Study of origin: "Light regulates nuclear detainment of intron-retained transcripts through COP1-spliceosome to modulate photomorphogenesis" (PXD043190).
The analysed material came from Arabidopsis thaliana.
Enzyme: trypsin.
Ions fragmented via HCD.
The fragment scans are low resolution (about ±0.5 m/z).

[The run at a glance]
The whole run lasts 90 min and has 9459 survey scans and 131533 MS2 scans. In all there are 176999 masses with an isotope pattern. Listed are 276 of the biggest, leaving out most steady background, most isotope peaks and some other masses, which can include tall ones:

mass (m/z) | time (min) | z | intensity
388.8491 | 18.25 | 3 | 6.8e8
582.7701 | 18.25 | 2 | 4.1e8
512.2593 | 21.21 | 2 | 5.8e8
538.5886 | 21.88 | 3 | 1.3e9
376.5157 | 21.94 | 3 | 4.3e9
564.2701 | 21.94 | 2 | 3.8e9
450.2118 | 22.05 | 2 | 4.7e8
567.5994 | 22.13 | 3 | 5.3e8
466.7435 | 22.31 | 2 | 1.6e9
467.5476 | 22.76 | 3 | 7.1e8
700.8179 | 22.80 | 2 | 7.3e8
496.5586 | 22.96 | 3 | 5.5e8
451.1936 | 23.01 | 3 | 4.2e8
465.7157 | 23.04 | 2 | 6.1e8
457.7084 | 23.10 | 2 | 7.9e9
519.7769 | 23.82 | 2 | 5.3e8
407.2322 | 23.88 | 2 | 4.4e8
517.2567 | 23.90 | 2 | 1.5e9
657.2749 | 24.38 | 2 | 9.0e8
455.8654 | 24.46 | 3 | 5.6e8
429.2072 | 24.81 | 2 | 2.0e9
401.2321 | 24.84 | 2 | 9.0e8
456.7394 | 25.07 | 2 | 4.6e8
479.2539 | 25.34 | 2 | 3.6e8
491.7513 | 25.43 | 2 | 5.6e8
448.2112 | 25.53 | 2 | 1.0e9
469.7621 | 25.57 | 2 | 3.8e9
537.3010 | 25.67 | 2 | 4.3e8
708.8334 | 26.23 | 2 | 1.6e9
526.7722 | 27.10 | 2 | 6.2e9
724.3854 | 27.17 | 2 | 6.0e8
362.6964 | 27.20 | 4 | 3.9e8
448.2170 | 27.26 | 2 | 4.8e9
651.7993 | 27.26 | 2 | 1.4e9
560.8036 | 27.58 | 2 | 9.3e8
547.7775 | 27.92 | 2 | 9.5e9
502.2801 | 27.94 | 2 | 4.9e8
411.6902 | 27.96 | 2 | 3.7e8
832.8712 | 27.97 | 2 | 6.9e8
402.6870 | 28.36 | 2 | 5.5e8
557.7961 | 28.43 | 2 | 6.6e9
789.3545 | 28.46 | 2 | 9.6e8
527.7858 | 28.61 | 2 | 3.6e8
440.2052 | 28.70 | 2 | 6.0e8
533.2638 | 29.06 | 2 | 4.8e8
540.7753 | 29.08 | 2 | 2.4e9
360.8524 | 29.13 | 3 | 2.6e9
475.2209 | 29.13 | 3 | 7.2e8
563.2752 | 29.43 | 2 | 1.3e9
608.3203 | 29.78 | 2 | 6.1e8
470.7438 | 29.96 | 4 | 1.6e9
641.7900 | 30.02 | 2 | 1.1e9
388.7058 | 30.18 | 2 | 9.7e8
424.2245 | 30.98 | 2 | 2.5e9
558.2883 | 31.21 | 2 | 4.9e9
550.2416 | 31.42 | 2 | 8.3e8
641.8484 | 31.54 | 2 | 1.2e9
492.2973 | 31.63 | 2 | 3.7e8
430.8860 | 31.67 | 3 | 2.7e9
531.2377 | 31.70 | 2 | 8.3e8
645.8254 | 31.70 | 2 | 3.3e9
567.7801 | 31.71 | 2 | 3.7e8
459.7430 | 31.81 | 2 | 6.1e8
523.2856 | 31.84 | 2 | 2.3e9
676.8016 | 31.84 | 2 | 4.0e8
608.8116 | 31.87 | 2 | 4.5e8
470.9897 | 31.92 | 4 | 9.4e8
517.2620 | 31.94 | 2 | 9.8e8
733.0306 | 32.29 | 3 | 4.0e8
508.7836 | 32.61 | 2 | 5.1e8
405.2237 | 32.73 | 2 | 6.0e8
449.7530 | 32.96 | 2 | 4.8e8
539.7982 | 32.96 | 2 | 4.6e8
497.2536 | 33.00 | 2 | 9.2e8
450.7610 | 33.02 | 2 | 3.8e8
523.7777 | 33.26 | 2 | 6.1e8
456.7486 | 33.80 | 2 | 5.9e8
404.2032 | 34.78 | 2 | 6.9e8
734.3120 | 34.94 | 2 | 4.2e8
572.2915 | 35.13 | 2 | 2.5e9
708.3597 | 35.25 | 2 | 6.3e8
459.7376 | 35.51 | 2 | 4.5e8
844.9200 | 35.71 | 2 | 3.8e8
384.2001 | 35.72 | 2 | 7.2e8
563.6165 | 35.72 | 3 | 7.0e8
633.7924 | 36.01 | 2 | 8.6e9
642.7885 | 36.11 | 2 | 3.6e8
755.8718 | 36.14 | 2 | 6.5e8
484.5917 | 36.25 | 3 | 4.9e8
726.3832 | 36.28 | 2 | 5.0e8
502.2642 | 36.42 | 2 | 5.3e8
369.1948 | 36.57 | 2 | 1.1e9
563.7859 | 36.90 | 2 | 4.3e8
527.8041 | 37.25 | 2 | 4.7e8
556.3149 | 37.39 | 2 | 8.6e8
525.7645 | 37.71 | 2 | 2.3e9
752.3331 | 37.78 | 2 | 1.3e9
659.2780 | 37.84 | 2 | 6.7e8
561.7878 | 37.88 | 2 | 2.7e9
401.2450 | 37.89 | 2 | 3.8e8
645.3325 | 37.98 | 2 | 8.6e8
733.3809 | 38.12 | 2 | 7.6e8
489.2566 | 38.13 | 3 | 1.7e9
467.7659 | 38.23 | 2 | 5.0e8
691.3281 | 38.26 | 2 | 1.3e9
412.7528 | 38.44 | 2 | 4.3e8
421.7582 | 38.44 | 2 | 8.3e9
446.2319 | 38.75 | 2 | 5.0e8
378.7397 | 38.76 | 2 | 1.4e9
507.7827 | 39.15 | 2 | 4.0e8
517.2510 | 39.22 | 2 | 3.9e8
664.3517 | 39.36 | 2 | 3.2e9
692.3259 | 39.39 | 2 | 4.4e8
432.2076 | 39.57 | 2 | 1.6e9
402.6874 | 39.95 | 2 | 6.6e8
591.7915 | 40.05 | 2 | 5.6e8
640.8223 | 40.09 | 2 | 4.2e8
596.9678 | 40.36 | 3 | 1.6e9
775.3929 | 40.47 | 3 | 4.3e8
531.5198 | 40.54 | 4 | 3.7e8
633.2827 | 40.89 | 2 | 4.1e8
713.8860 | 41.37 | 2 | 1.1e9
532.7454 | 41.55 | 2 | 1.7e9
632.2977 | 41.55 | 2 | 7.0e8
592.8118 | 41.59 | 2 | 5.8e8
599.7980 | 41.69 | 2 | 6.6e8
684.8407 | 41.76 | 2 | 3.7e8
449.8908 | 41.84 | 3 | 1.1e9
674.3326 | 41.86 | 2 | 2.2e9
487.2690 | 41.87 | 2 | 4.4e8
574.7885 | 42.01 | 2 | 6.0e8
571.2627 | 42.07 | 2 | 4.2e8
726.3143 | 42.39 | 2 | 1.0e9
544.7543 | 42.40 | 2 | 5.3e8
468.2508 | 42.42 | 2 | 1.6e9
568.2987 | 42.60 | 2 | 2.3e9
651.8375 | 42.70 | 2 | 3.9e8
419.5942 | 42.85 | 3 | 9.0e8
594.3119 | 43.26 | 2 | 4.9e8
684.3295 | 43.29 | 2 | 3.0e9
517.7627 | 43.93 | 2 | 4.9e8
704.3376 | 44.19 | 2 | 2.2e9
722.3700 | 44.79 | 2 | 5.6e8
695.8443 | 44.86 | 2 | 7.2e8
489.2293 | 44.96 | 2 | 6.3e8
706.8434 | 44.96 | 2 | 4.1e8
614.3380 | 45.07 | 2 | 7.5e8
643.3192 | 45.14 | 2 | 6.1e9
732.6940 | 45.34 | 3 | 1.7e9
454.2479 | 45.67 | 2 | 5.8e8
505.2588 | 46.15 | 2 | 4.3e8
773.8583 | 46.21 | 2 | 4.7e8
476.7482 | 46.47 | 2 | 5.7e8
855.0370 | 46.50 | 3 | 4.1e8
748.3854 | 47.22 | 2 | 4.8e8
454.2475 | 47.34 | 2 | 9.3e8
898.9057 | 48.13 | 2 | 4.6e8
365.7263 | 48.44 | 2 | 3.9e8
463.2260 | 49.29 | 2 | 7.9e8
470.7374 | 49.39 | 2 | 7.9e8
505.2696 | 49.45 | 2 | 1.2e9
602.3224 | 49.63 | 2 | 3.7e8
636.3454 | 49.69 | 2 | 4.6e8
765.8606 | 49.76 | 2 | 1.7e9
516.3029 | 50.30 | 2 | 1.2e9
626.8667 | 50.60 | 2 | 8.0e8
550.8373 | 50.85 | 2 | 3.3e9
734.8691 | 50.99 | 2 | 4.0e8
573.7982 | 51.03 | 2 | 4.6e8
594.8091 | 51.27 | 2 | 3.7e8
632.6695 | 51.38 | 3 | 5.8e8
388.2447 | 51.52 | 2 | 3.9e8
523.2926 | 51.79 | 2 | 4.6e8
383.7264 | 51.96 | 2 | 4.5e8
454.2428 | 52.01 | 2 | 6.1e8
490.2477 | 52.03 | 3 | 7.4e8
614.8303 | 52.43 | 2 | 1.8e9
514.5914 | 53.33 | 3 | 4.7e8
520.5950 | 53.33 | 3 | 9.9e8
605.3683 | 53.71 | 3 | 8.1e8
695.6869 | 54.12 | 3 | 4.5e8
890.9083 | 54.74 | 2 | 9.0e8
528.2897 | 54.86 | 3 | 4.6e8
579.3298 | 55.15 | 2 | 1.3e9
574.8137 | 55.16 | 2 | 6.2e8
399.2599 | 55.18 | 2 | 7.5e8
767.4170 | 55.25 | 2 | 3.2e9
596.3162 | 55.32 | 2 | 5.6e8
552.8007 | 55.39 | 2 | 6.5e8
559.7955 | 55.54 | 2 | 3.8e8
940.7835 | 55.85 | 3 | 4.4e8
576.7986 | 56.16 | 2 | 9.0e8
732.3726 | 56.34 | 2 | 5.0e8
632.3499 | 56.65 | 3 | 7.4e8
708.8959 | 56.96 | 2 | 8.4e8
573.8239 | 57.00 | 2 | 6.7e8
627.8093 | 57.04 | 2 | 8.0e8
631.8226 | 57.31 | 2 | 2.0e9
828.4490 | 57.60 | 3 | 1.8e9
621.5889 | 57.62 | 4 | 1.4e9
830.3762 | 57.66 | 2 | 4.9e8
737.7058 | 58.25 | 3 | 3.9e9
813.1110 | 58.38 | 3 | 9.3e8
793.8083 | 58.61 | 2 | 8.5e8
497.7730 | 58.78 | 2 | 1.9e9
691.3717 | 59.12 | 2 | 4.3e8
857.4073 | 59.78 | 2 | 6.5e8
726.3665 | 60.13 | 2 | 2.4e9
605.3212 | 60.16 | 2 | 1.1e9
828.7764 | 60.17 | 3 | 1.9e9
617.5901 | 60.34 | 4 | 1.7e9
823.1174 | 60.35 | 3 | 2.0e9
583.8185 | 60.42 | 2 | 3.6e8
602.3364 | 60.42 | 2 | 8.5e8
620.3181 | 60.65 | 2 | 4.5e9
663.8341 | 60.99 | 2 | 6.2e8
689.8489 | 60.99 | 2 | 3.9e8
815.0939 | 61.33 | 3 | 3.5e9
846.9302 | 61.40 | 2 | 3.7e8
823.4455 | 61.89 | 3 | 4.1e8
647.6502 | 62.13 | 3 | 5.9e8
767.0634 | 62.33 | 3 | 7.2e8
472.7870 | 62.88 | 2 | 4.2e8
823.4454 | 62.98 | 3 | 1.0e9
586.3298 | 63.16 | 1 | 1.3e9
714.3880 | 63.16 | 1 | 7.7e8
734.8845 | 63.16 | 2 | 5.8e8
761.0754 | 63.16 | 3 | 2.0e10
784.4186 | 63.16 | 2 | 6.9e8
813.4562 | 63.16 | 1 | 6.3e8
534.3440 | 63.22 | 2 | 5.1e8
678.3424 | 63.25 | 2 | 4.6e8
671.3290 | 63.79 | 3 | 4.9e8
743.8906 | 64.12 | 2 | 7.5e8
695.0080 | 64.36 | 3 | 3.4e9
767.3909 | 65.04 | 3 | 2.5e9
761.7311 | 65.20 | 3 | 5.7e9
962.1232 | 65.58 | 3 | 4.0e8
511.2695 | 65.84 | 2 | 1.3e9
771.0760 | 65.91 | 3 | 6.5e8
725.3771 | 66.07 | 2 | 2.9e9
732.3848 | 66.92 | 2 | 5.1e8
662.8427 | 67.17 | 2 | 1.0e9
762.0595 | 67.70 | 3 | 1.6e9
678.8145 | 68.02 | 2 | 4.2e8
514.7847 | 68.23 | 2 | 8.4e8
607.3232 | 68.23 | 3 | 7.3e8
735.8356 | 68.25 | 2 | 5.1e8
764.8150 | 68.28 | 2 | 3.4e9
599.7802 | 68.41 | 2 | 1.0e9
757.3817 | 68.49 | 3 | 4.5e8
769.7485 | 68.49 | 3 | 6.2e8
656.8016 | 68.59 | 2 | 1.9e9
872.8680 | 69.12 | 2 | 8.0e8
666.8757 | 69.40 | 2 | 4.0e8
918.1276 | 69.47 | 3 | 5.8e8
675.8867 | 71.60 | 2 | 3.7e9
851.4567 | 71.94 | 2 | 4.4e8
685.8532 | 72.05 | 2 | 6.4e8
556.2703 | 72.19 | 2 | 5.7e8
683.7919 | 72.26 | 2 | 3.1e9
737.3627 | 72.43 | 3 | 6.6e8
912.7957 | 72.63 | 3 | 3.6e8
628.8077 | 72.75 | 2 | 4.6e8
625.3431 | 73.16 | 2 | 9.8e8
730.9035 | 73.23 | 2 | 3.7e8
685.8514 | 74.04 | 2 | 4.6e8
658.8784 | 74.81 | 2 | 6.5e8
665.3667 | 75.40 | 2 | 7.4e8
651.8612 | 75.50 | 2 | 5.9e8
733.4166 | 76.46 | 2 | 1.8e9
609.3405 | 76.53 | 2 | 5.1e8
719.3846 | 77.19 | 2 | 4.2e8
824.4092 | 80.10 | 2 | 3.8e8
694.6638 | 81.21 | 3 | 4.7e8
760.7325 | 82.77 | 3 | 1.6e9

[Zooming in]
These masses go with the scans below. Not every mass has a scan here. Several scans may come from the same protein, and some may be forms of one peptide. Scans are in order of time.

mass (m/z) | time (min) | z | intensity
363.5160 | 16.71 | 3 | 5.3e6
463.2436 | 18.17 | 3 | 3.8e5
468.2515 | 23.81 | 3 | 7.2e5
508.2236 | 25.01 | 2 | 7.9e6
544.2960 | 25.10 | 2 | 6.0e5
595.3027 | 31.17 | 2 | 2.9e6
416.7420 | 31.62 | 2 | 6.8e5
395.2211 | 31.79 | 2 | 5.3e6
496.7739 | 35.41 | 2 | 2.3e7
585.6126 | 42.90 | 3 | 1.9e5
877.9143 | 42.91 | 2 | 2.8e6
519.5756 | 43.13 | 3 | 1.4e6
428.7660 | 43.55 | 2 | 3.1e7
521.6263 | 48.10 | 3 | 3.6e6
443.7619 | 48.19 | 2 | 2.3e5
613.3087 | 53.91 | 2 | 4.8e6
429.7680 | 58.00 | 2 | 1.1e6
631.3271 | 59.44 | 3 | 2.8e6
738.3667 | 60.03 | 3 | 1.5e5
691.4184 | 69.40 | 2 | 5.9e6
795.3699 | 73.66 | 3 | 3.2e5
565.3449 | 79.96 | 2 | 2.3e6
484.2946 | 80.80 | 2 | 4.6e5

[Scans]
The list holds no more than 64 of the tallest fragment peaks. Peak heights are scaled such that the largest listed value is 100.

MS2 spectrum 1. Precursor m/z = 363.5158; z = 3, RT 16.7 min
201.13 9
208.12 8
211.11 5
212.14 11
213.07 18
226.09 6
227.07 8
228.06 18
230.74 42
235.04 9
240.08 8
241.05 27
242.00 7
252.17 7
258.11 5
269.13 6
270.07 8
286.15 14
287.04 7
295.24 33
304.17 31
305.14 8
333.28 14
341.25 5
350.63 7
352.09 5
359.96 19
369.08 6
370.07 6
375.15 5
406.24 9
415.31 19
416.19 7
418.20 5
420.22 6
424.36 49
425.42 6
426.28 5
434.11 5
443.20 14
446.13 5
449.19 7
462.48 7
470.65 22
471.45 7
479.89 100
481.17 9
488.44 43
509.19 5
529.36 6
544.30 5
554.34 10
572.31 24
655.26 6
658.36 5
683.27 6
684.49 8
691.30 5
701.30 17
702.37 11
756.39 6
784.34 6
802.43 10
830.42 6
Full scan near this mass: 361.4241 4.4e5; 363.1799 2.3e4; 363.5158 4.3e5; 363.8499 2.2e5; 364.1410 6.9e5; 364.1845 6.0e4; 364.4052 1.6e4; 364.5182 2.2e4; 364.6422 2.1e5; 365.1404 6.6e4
Interpreted peaks:
333.28 y5^2 or b5^2
406.24 b3-18 or y3-18
424.36 b3 or y3
488.44 y7^2
Proposed peptides:
  LYFKLM(ox)EE - toss-up
Source protein: Guanine nucleotide exchange factor SPIKE 1 (SPK1, Q8SAB7), if the peptide is right

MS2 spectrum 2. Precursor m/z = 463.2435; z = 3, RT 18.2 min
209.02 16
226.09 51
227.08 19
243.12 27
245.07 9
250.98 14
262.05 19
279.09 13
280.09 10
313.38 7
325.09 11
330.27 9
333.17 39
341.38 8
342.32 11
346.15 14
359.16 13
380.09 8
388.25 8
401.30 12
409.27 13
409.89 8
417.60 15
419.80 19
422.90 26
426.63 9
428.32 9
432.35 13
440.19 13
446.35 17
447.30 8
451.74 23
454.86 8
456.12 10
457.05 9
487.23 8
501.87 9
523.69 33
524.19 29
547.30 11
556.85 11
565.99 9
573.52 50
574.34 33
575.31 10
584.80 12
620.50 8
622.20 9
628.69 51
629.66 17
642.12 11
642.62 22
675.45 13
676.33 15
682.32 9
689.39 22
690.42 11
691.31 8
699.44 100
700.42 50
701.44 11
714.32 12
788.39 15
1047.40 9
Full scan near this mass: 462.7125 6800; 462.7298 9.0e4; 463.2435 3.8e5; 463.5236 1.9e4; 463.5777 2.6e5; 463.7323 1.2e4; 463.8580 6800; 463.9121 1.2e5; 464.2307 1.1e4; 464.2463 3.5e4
Interpreted peaks:
226.09 b2-17
243.12 b2
262.05 y2
333.17 y3
341.38 b6-18^2
409.27 y7^2
446.35 y4
523.69 y9^2
573.52 y10^2
574.34 y5
575.31 y5+i
689.39 y6
690.42 y6+i
699.44 b6
700.42 b6+i
Proposed peptides:
  NQVNDKDKLADK - near certain
Source protein: Heat shock 70 kDa protein BIP1 (BIP1, Q9LKR3)

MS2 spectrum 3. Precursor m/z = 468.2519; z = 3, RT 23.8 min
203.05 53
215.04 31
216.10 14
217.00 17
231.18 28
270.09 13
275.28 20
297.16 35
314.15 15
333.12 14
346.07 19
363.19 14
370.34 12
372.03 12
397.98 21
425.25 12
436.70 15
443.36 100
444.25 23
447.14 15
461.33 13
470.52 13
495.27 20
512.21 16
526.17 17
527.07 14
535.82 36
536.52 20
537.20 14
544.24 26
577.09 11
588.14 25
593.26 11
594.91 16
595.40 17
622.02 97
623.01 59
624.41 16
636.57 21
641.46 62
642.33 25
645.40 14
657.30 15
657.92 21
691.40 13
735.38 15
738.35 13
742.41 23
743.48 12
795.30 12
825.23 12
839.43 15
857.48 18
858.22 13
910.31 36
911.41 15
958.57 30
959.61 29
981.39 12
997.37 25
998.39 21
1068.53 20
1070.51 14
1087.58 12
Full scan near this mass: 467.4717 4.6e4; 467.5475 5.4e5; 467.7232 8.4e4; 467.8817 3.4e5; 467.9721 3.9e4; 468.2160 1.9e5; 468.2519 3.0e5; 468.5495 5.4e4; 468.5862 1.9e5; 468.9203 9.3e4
Interpreted peaks:
215.04 b2
275.28 y2
346.07 y3
372.03 y7^2
443.36 y4
444.25 y4+i
544.24 y5 or y10^2
594.91 y11^2
641.46 y6
642.33 y6+i
645.40 y12^2
742.41 y7
743.48 y7+i
857.48 y8
958.57 y9
1087.58 y10
Proposed peptides:
  ITTETDTPTPAKK - near certain
Source protein: Ferredoxin--NADP reductase, leaf isozyme 2, chloroplastic (LFNR2, Q8W493)

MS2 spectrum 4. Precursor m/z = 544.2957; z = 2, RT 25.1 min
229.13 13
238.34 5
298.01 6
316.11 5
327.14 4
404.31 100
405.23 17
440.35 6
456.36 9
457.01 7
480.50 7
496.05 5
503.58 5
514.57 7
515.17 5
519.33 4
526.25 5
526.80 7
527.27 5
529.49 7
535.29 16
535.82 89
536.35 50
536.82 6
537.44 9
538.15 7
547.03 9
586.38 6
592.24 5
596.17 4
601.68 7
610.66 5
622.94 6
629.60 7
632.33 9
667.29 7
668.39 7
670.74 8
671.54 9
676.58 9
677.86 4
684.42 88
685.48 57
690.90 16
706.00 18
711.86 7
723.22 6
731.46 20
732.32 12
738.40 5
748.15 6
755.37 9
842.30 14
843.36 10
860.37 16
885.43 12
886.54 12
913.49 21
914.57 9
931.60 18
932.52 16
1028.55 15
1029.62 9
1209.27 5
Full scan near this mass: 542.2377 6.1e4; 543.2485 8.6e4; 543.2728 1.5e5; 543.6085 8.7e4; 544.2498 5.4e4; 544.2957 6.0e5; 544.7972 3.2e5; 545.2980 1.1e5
Interpreted peaks:
229.13 y2-17
404.31 y4
405.23 y4+i
456.36 b4
519.33 y5
535.29 prec-18^2
632.33 y6
667.29 b6-17
684.42 b6
731.46 y7
732.32 y7+i
738.40 b7-17
755.37 b7
860.37 y8
913.49 b9
914.57 b9+i
931.60 y9
Proposed peptides:
  RAEVLDASAR - near certain
Source protein: Myosin-15 (XI-I, Q0WPU1)

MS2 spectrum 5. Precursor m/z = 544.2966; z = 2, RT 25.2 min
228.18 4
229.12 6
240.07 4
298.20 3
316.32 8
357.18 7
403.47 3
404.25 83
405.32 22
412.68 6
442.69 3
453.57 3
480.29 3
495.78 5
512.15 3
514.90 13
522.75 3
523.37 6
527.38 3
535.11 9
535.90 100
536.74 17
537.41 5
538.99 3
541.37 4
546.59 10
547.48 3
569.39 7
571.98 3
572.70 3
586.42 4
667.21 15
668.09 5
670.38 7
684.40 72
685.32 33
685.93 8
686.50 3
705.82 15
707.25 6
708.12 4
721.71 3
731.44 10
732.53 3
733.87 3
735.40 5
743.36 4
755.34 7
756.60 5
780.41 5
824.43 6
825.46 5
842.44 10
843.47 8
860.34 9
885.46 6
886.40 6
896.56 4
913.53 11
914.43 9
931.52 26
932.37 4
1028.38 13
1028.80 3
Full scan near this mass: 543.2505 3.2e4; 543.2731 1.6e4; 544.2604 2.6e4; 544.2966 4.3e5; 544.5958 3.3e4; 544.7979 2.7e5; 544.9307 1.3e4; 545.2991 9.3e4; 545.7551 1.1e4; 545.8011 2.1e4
Same precursor as scan 4 and at about the same time. Recurring here: that scan's b6, b7, b9, y4, y7, y8 and y9.
Interpreted peaks:
229.12 y2-17
357.18 b3
404.25 y4
405.32 y4+i
535.11 prec-18^2
541.37 a5
569.39 b5
684.40 b6
685.32 b6+i
731.44 y7
732.53 y7+i
755.34 b7
824.43 b8-18
842.44 b8
860.34 y8
885.46 a9
896.56 b9-17
913.53 b9
931.52 y9
932.37 y9+i
Proposed peptides:
  RAEVLDASAR - near certain
Source protein: Myosin-15 (XI-I, Q0WPU1)

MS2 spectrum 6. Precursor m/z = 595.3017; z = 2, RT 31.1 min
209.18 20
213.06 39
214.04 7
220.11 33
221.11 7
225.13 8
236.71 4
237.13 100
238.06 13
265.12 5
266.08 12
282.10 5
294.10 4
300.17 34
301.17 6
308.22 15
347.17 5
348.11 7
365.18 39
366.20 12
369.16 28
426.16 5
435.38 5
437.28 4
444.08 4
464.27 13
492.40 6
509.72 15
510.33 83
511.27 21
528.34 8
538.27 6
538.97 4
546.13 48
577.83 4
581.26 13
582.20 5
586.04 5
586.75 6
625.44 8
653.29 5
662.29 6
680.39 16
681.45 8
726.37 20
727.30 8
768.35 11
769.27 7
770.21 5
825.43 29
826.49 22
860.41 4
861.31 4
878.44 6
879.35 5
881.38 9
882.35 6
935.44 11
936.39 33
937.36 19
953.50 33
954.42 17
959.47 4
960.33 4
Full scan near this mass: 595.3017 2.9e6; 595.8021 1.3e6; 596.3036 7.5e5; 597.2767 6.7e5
Interpreted peaks:
209.18 a2
213.06 y2
237.13 b2
282.10 y3-18
300.17 y3
347.17 b3-18
348.11 b3-17
365.18 b3
366.20 b3+i
464.27 b4
510.33 y5
511.27 y5+i
546.13 y10^2
625.44 y6
662.29 b6-18
680.39 b6
681.45 b6+i
726.37 y7
727.30 y7+i
825.43 y8
935.44 y9-18
953.50 y9
954.42 y9+i
959.47 b9-18
Proposed peptides:
  VHQVTDPLSHG - near certain
Source protein: Thioredoxin-like protein HCF164, chloroplastic (HCF164, O23166)

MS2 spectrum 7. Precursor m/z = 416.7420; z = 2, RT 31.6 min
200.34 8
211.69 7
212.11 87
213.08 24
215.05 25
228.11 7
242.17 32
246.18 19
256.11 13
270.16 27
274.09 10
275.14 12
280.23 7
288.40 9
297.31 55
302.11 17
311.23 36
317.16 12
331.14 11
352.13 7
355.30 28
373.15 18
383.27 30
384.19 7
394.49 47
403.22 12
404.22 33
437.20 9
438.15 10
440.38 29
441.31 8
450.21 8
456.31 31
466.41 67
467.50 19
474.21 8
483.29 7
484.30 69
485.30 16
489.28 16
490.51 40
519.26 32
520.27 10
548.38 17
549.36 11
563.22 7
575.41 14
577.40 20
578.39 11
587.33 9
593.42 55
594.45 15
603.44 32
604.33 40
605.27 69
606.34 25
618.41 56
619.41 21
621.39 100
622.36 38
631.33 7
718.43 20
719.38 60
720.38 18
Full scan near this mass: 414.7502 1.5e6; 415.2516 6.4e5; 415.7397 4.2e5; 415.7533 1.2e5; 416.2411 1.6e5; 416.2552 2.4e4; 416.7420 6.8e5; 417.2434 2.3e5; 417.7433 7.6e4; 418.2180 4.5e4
Interpreted peaks:
215.05 b2
228.11 y2-18
246.18 y2
317.16 y3
404.22 y4
519.26 y5
520.27 y5+i
587.33 b6
618.41 y6
619.41 y6+i
719.38 y7
720.38 y7+i
Proposed peptides:
  LTVDSAVK - likely
  IVSESAVK - long shot
Source protein: Guanine nucleotide exchange factor SPIKE 1 (SPK1, Q8SAB7), if the peptide is right

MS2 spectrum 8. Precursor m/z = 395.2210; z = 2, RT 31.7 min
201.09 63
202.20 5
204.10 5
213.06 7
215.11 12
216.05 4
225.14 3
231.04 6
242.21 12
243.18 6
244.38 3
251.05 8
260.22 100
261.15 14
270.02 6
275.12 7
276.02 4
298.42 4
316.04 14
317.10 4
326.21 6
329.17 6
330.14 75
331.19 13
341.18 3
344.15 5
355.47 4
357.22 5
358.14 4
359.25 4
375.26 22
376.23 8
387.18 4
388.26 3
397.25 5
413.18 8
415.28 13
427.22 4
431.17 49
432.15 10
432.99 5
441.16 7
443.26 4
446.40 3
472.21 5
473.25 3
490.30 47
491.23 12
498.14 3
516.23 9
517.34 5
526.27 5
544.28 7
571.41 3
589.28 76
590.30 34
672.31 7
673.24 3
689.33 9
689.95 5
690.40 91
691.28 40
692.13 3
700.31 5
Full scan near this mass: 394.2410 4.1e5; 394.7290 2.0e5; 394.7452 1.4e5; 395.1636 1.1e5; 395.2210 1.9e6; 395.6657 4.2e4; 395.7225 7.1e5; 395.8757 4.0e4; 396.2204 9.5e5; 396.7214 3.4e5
Interpreted peaks:
201.09 b2
242.21 y2-18
260.22 y2
357.22 y3-18
375.26 y3
376.23 y3+i
397.25 b4-18
415.28 b4
490.30 y4
491.23 y4+i
571.41 y5-18
589.28 y5
590.30 y5+i
690.40 y6
691.28 y6+i
Proposed peptides:
  VTVDDIK - near certain
Source protein: Dienelactone hydrolase domain-containing protein (AXX17_At3g25100, A0A178VJ10)

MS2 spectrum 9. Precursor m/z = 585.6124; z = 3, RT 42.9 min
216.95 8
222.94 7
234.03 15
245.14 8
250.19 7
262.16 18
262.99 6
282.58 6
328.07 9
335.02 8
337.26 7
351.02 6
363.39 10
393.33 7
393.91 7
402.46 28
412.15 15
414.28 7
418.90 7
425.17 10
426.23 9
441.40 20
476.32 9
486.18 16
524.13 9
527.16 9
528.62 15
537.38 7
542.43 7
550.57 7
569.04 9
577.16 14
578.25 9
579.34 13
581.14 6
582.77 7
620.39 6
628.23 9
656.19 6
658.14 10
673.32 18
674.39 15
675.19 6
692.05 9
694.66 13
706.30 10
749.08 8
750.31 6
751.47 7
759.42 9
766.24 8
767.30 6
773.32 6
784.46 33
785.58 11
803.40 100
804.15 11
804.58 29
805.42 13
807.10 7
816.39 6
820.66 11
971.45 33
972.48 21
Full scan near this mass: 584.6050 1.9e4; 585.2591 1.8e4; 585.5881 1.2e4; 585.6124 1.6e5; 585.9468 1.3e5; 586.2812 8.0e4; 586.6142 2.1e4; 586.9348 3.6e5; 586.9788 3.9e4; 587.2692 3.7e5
Interpreted peaks:
234.03 a2
245.14 y2-17 or b2-17
262.16 y2 or b2
363.39 y3
402.46 y7^2
425.17 b3
441.40 b8^2
476.32 y4
486.18 y9^2
550.57 y10^2
577.16 y5
628.23 a6
656.19 b6
706.30 y6
766.24 b7-18
784.46 b7
785.58 b7+i
803.40 y7
971.45 y9
972.48 y9+i
Proposed peptides:
  FNYSSGQPAPETITDK - near certain
Source protein: Phosphoglucomutase, chloroplastic (PGMP, Q9SCY0)

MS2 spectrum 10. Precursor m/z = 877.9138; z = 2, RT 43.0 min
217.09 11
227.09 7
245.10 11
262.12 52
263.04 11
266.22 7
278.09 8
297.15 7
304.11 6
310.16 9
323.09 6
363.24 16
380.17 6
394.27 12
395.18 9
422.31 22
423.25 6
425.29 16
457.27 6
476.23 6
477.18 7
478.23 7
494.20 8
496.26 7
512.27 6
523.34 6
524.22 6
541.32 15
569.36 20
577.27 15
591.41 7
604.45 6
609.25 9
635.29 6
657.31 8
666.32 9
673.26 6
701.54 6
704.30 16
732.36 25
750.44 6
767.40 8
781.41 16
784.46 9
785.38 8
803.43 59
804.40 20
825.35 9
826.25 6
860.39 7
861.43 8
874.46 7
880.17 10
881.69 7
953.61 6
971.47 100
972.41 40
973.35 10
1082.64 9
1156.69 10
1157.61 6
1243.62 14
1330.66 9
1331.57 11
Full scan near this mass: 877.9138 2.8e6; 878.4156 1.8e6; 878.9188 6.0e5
Same neutral mass as scan 9, at another charge and at about the same time. Shared peaks include scan 9's b3, b7, y3, y4, y5, y7 and y9.
Interpreted peaks:
245.10 b2-17 or y2-17
262.12 y2 or b2
363.24 y3
425.29 b3
476.23 y4
494.20 b4-18
512.27 b4
541.32 y10-18^2
577.27 y5
666.32 y13^2
767.40 b7-17
784.46 b7
803.43 y7
874.46 y8
953.61 y9-18
971.47 y9
972.41 y9+i
1082.64 y10-17
1156.69 y11
1157.61 y11+i
1243.62 y12
1330.66 y13
Proposed peptides:
  FNYSSGQPAPETITDK - near certain
Source protein: Phosphoglucomutase, chloroplastic (PGMP, Q9SCY0)

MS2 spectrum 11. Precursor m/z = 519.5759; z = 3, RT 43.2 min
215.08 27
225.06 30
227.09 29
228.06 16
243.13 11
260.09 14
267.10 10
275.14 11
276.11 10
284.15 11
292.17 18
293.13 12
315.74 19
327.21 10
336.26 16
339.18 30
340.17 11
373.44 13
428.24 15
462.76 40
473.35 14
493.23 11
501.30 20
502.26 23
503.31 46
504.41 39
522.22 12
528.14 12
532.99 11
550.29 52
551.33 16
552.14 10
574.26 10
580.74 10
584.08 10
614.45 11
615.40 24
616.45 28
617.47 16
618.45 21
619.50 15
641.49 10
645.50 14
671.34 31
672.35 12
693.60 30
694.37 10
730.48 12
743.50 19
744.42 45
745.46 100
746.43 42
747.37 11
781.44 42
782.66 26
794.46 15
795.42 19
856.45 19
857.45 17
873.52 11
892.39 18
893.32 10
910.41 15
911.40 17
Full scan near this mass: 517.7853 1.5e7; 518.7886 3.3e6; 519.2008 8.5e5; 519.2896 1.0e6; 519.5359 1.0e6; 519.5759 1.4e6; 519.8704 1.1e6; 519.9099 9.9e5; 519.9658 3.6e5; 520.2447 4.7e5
Interpreted peaks:
225.06 b2
260.09 y2
339.18 b3
493.23 b5
503.31 y4
532.99 y9^2
550.29 b6
551.33 b6+i
618.45 y5
781.44 y6
910.41 y7
Proposed peptides:
  SHNPGGPEYDWGIK - near certain
Source protein: Phosphoglucomutase, chloroplastic (PGMP, Q9SCY0)

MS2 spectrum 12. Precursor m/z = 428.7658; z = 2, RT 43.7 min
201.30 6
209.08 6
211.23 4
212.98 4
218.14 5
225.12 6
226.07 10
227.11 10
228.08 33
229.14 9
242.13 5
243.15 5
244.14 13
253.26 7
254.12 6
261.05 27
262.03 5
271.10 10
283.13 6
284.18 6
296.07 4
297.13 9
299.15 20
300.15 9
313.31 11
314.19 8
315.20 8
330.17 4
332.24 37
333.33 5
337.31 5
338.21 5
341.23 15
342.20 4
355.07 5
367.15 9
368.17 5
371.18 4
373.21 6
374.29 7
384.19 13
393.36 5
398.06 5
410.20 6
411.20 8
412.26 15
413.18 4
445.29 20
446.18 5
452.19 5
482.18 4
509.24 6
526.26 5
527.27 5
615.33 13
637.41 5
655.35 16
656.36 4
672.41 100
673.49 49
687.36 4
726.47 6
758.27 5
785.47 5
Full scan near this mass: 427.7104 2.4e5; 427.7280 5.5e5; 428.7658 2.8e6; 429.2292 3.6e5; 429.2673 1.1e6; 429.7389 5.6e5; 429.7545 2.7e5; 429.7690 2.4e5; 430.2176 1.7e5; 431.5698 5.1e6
Interpreted peaks:
242.13 b3
243.15 y2-18
244.14 y2-17
261.05 y2
299.15 b4
332.24 y3
412.26 b5
413.18 b5+i
445.29 y4
446.18 y4+i
615.33 y6
655.35 y7-17
656.36 y7-17+i
672.41 y7
673.49 y7+i
785.47 y8
Proposed peptides:
  ALGGLLANK - near certain
Source protein: Probable disease resistance RPP8-like protein 4 (RPP8L4, Q9FJK8) (or a close relative)

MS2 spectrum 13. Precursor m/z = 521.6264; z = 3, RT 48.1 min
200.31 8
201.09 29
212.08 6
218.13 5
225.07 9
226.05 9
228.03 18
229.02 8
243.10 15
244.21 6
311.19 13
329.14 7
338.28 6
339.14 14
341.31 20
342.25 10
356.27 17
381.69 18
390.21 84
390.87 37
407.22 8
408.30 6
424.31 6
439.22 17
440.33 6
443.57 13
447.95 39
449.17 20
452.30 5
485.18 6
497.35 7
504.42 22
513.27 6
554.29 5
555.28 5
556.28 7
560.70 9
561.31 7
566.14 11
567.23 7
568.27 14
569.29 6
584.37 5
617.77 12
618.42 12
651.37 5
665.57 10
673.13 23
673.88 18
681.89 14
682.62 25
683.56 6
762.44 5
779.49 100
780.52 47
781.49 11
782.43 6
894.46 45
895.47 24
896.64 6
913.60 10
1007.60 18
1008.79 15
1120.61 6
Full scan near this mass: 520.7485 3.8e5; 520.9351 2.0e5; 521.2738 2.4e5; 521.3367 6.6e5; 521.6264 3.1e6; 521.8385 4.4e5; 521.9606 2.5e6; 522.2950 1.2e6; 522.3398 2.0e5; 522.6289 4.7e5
Interpreted peaks:
201.09 b2
311.19 b3-18
329.14 b3
341.31 y3
390.21 y7^2
447.95 y8^2
497.35 y4
504.42 y9^2
556.28 b5
560.70 y10^2
568.27 y5
569.29 y5+i
617.77 y11^2
673.13 y12-18^2
681.89 y12^2
762.44 y7-17
779.49 y7
780.52 y7+i
894.46 y8
895.47 y8+i
1007.60 y9
1120.61 y10
Proposed peptides:
  SLQNLIDPNARPPK - near certain
Source protein: Protein KINESIN LIGHT CHAIN-RELATED 1 (KLCR1, O81629)

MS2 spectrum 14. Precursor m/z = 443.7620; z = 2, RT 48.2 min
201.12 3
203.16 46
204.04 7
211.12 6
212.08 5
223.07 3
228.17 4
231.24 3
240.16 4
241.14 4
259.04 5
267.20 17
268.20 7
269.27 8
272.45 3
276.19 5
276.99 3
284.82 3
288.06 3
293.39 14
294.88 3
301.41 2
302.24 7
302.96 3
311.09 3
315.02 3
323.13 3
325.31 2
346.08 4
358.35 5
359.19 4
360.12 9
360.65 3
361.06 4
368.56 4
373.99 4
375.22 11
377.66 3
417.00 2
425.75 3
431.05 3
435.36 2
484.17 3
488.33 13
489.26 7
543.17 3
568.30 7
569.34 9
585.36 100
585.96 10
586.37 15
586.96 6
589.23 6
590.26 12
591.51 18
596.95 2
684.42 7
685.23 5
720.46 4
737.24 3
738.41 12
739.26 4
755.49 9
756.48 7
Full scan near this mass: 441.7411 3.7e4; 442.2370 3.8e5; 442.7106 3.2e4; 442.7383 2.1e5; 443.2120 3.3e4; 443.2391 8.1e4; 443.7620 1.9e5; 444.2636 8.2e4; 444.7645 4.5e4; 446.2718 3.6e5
Interpreted peaks:
203.16 b2
276.19 y2
293.39 y5^2
302.24 b3
375.22 y3
488.33 y4
568.30 y5-17
585.36 y5
738.41 y7-17
739.26 y7-17+i
755.49 y7
Proposed peptides:
  MAVPLVTR - near certain
Source protein: RNA-binding KH domain-containing protein RCF3 (RCF3, Q8W4B1)

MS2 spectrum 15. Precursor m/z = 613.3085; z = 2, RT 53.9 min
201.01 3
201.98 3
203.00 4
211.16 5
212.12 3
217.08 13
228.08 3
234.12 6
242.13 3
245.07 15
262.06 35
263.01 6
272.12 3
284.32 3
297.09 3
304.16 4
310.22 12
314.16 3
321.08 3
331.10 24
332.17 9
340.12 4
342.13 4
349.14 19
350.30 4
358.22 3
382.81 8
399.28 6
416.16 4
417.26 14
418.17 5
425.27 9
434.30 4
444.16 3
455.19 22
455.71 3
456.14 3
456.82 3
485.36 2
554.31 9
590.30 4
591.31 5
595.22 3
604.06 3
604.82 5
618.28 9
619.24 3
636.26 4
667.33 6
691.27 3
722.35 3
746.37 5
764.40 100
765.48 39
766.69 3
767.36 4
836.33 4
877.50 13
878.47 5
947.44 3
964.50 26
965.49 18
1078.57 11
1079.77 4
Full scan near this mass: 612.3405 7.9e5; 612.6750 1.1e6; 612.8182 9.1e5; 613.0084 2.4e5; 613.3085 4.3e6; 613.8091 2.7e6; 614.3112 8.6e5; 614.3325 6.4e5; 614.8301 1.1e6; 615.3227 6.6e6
Interpreted peaks:
234.12 a2
245.07 b2-17
262.06 b2
310.22 y2
321.08 a3
331.10 b3-18
349.14 b3
350.30 b3+i
382.81 y6^2
425.27 y3
434.30 a4
444.16 b4-18
554.31 y4
667.33 y5
746.37 y6-18
764.40 y6
765.48 y6+i
877.50 y7
878.47 y7+i
947.44 y8-17
964.50 y8
965.49 y8+i
1078.57 y9
Proposed peptides:
  FNSLPLEDYK - near certain
Source protein: Phosphoglucomutase, chloroplastic (PGMP, Q9SCY0)

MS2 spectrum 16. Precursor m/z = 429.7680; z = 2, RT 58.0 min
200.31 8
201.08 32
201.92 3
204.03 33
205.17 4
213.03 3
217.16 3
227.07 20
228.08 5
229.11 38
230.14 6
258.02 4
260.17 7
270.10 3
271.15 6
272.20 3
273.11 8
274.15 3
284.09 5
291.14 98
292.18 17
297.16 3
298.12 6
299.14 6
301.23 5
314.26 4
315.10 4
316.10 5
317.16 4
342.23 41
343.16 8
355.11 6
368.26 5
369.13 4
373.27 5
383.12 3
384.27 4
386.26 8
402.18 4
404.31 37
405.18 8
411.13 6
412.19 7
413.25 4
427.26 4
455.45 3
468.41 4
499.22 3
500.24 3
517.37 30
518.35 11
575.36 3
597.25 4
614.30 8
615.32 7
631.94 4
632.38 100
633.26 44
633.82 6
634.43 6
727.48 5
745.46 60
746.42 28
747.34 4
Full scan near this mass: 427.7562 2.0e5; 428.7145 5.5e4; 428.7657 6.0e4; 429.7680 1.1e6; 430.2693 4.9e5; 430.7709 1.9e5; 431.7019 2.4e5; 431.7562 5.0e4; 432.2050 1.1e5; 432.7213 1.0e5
Interpreted peaks:
204.03 y2
227.07 b2
273.11 y3-18
291.14 y3
314.26 a3
342.23 b3
386.26 y4-18
404.31 y4
405.18 y4+i
517.37 y5
518.35 y5+i
632.38 y6
633.26 y6+i
727.48 y7-18
745.46 y7
746.42 y7+i
Proposed peptides:
  LLDLLSGK - toss-up
  LLDLISGK - toss-up
Source protein: Serine/threonine-protein kinase BSK5 (BSK5, Q9FIL1) (or a close relative)

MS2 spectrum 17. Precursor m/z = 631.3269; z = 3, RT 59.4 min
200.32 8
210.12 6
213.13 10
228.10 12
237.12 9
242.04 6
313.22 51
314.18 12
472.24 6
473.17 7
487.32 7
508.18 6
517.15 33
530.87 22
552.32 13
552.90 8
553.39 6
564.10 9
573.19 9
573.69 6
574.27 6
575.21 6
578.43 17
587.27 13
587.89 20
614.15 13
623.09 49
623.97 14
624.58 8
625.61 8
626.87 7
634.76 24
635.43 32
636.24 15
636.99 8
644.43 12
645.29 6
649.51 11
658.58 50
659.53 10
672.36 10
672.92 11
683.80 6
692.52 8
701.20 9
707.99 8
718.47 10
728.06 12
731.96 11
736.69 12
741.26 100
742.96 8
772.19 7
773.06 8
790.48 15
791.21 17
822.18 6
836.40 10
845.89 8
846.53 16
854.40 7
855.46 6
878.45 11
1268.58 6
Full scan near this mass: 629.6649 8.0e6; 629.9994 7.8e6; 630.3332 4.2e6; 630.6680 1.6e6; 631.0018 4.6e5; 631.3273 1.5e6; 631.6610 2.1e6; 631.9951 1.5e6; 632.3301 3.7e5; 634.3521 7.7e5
Interpreted peaks:
237.12 y2
313.22 b3
508.18 y5
552.90 b16^3
624.58 b12^2 or b6
634.76 y12^2
692.52 y13^2
731.96 y14-18^2
736.69 b14^2
741.26 y14^2
790.48 y15^2
854.40 y16^2
1268.58 y12
Proposed peptides:
  AIQVPDPTRGPDHSLAAF - near certain
Source protein: Protein KINESIN LIGHT CHAIN-RELATED 1 (KLCR1, O81629)

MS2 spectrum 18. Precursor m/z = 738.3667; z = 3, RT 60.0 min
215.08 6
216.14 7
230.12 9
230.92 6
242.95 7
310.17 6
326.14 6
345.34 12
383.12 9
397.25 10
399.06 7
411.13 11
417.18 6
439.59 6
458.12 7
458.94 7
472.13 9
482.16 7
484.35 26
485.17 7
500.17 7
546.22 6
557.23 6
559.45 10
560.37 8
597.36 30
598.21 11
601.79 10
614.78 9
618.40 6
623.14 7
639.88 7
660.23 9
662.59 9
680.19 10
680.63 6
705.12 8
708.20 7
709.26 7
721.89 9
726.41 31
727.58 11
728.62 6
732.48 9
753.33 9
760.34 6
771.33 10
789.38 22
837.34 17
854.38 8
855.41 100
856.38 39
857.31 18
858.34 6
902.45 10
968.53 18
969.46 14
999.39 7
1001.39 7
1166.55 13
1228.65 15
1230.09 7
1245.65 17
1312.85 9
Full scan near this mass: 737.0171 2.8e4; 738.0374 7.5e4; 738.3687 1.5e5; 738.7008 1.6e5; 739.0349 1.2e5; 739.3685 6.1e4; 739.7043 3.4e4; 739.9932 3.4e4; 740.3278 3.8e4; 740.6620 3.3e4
Interpreted peaks: no assignments
Proposed peptides: no peptide assigned

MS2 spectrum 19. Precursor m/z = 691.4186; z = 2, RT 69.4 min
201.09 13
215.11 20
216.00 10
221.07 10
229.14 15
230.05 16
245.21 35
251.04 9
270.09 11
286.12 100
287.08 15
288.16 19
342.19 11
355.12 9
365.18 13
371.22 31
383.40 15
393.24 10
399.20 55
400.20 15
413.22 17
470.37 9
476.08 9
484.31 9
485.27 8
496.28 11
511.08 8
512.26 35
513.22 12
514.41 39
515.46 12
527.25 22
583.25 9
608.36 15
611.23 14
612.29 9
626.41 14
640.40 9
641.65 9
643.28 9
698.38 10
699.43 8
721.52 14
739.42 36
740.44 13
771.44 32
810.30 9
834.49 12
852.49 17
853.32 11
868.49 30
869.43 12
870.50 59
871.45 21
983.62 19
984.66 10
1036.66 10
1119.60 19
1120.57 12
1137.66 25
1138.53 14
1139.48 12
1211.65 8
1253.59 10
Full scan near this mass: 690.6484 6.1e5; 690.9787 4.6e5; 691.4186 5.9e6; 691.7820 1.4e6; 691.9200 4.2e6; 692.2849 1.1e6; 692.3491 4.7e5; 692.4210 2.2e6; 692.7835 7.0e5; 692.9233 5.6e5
Interpreted peaks:
245.21 y2
286.12 b3
371.22 a4
399.20 b4
400.20 b4+i
484.31 a5
496.28 y5-18
512.26 b5
513.22 b5+i
514.41 y5
515.46 y5+i
611.23 b6
643.28 y6
721.52 b7-18
739.42 b7
740.44 b7+i
771.44 y7
852.49 y8-18
853.32 y8-18+i
868.49 b8
869.43 b8+i
870.50 y8
871.45 y8+i
983.62 y9
984.66 y9+i
1036.66 b10
1119.60 b11-18
1137.66 b11
1138.53 b11+i
1211.65 y11
Proposed peptides:
  AVDLIVKEPATLL - near certain
Source protein: 2-isopropylmalate synthase 1, chloroplastic (IPMS1, Q9LPR4) (or a close relative)

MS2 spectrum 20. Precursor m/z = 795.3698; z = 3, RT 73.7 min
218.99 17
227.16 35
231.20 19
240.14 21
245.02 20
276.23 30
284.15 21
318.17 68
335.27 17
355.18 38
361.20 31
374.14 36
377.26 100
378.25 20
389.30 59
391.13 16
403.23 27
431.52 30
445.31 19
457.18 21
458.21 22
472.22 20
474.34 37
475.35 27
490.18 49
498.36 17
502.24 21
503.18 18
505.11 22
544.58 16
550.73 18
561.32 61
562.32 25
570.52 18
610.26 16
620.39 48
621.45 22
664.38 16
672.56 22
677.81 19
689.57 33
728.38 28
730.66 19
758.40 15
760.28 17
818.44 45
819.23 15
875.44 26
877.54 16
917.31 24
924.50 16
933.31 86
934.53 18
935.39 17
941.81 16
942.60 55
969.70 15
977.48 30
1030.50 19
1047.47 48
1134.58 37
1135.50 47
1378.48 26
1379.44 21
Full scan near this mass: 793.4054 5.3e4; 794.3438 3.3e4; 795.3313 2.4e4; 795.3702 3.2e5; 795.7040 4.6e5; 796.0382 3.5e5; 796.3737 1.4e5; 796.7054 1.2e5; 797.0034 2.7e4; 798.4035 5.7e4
Interpreted peaks:
276.23 y2
318.17 b3
377.26 y3
378.25 y3+i
403.23 a4
472.22 y4-18
490.18 y4
502.24 b5
561.32 y5
562.32 y5+i
689.57 y6
728.38 b7
818.44 y7
875.44 b8
933.31 y8
941.81 y16^2
977.48 y17^2
1030.50 y9-17
1047.47 y9
1134.58 y10
1378.48 y12
1379.44 y12+i
Proposed peptides:
  FGLLAPEFMDESNDEQALTEK - near certain
Source protein: Myosin-15 (XI-I, Q0WPU1)

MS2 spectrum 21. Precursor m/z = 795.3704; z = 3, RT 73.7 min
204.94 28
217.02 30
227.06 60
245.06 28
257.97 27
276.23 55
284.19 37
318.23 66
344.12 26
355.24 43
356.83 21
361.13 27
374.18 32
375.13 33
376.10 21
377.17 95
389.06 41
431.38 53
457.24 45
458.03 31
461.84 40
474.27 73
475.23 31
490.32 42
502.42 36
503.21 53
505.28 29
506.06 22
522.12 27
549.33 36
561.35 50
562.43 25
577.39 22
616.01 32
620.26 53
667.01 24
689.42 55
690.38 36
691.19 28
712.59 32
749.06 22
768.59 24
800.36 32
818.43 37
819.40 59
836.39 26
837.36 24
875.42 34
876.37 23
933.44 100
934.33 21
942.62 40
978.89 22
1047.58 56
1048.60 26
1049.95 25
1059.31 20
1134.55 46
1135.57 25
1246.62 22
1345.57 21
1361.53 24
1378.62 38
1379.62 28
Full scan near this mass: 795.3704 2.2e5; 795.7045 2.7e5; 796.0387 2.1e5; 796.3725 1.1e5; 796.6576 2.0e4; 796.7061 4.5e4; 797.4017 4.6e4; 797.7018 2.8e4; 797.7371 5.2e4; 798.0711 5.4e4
Same precursor as scan 20 and at about the same time. Shared peaks include that scan's y4, y5, y6, y7, y8, y9, y10 and y12.
Interpreted peaks:
276.23 y2
318.23 b3
377.17 y3
431.38 b4
490.32 y4
502.42 b5
561.35 y5
689.42 y6
818.43 y7
875.42 b8
876.37 b8+i
933.44 y8
934.33 y8+i
1047.58 y9
1048.60 y9+i
1134.55 y10
1135.57 y10+i
1378.62 y12
1379.62 y12+i
Proposed peptides:
  FGLLAPEFMDESNDEQALTEK - near certain
Source protein: Myosin-15 (XI-I, Q0WPU1)

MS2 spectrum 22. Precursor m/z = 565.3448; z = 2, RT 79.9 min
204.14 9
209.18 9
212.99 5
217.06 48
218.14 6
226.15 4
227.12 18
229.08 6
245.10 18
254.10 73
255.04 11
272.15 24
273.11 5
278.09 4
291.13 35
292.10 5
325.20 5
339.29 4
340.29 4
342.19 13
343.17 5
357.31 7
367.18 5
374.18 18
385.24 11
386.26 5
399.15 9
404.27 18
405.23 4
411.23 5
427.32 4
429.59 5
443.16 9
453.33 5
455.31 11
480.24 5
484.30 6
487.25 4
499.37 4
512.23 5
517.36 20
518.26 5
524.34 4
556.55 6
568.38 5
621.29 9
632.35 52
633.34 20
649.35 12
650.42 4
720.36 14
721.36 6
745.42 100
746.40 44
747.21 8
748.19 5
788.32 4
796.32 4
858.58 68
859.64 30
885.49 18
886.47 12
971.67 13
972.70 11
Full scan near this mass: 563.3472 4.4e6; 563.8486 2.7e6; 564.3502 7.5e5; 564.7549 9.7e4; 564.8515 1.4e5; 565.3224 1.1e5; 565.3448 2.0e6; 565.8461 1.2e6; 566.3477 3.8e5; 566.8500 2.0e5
Interpreted peaks:
204.14 y2
254.10 b3-18
272.15 b3
291.13 y3
357.31 a4
367.18 b4-18
385.24 b4
404.27 y4
405.23 y4+i
480.24 b5-18
499.37 y5-18
517.36 y5
518.26 y5+i
632.35 y6
633.34 y6+i
745.42 y7
746.40 y7+i
858.58 y8
859.64 y8+i
971.67 y9
Proposed peptides:
  GTLLLDLLSGK - toss-up
  GTILLDLLSGK - toss-up
Source protein: Serine/threonine-protein kinase BSK5 (BSK5, Q9FIL1) (or a close relative)

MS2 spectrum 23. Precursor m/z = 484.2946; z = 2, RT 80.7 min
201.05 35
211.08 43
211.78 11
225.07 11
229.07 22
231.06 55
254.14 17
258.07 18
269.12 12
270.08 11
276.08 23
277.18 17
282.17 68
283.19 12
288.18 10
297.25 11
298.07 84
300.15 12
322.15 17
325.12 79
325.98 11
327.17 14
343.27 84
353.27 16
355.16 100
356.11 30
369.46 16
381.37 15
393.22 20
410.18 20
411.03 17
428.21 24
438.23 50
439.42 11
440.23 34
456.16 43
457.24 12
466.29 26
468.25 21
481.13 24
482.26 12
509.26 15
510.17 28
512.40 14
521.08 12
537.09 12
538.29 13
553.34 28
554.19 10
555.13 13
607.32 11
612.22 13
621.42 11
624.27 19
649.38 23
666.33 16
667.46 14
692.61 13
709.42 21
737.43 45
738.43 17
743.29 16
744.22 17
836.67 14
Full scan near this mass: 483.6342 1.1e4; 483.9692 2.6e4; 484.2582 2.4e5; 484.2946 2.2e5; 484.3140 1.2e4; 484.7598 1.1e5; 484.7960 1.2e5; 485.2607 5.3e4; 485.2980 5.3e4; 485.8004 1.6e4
Interpreted peaks:
201.05 a2
211.08 b2-18
229.07 b2
231.06 y2
325.12 b3-18
343.27 b3
438.23 b4-18
439.42 b4-18+i
456.16 b4
457.24 b4+i
512.40 y5
553.34 b5
554.19 b5+i
649.38 b6-17
666.33 b6
737.43 b7
738.43 b7+i
Proposed peptides:
  EVNIPIAVL - toss-up
  EVNLPIAVL - toss-up
Source protein: Dienelactone hydrolase domain-containing protein (AXX17_At3g25100, A0A178VJ10)

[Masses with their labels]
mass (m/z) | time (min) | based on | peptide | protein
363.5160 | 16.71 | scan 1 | LYFKLM(ox)EE (uncertain) | SPK1, if the peptide is right
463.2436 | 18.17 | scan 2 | NQVNDKDKLADK | BIP1
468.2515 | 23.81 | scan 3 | ITTETDTPTPAKK | LFNR2
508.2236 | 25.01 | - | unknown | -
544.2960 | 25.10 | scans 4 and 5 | RAEVLDASAR | XI-I
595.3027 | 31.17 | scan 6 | VHQVTDPLSHG | HCF164
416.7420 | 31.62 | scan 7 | LTVDSAVK (uncertain) | SPK1, if the peptide is right
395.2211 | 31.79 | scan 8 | VTVDDIK | Dienelactone hydrolase domain-containing protein (A0A178VJ10)
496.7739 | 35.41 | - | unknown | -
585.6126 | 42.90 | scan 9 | FNYSSGQPAPETITDK | PGMP
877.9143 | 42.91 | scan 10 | FNYSSGQPAPETITDK | PGMP
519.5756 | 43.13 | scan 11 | SHNPGGPEYDWGIK | PGMP
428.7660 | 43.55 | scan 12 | ALGGLLANK | RPP8L4 (or a close relative)
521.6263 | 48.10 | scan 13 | SLQNLIDPNARPPK | KLCR1
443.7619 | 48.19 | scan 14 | MAVPLVTR | RCF3
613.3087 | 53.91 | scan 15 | FNSLPLEDYK | PGMP
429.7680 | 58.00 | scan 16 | LLDLLSGK (I or L uncertain) | BSK5 (or a close relative)
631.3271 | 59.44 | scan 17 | AIQVPDPTRGPDHSLAAF | KLCR1
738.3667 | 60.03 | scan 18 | unknown | -
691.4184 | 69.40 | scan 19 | AVDLIVKEPATLL | IPMS1 (or a close relative)
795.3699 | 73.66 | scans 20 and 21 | FGLLAPEFMDESNDEQALTEK | XI-I
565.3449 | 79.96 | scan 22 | GTLLLDLLSGK (I or L uncertain) | BSK5 (or a close relative)
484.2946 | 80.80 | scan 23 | EVNIPIAVL (I or L uncertain) | Dienelactone hydrolase domain-containing protein (A0A178VJ10)

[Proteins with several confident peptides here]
- Scans 4, 5, 20 and 21: 2 peptides of Myosin-15 (XI-I, Q0WPU1). These scans cover residues 685-705 and 736-745 of its 1522 residues.
- Scans 8 and 23: 2 peptides of Dienelactone hydrolase domain-containing protein (AXX17_At3g25100, A0A178VJ10). These scans cover residues 185-200 of its 271 residues.
- Scans 9, 10, 11 and 15: 3 peptides of Phosphoglucomutase, chloroplastic (PGMP, Q9SCY0). These scans cover residues 108-117 and 181-210 of its 623 residues.
- Scans 13 and 17: 2 peptides of Protein KINESIN LIGHT CHAIN-RELATED 1 (KLCR1, O81629). These scans cover residues 166-183 and 581-594 of its 609 residues.
- Scans 16 and 22: 2 peptides of Serine/threonine-protein kinase BSK5 (BSK5, Q9FIL1). These scans cover residues 235-245 of its 489 residues. Each could also come from a close relative.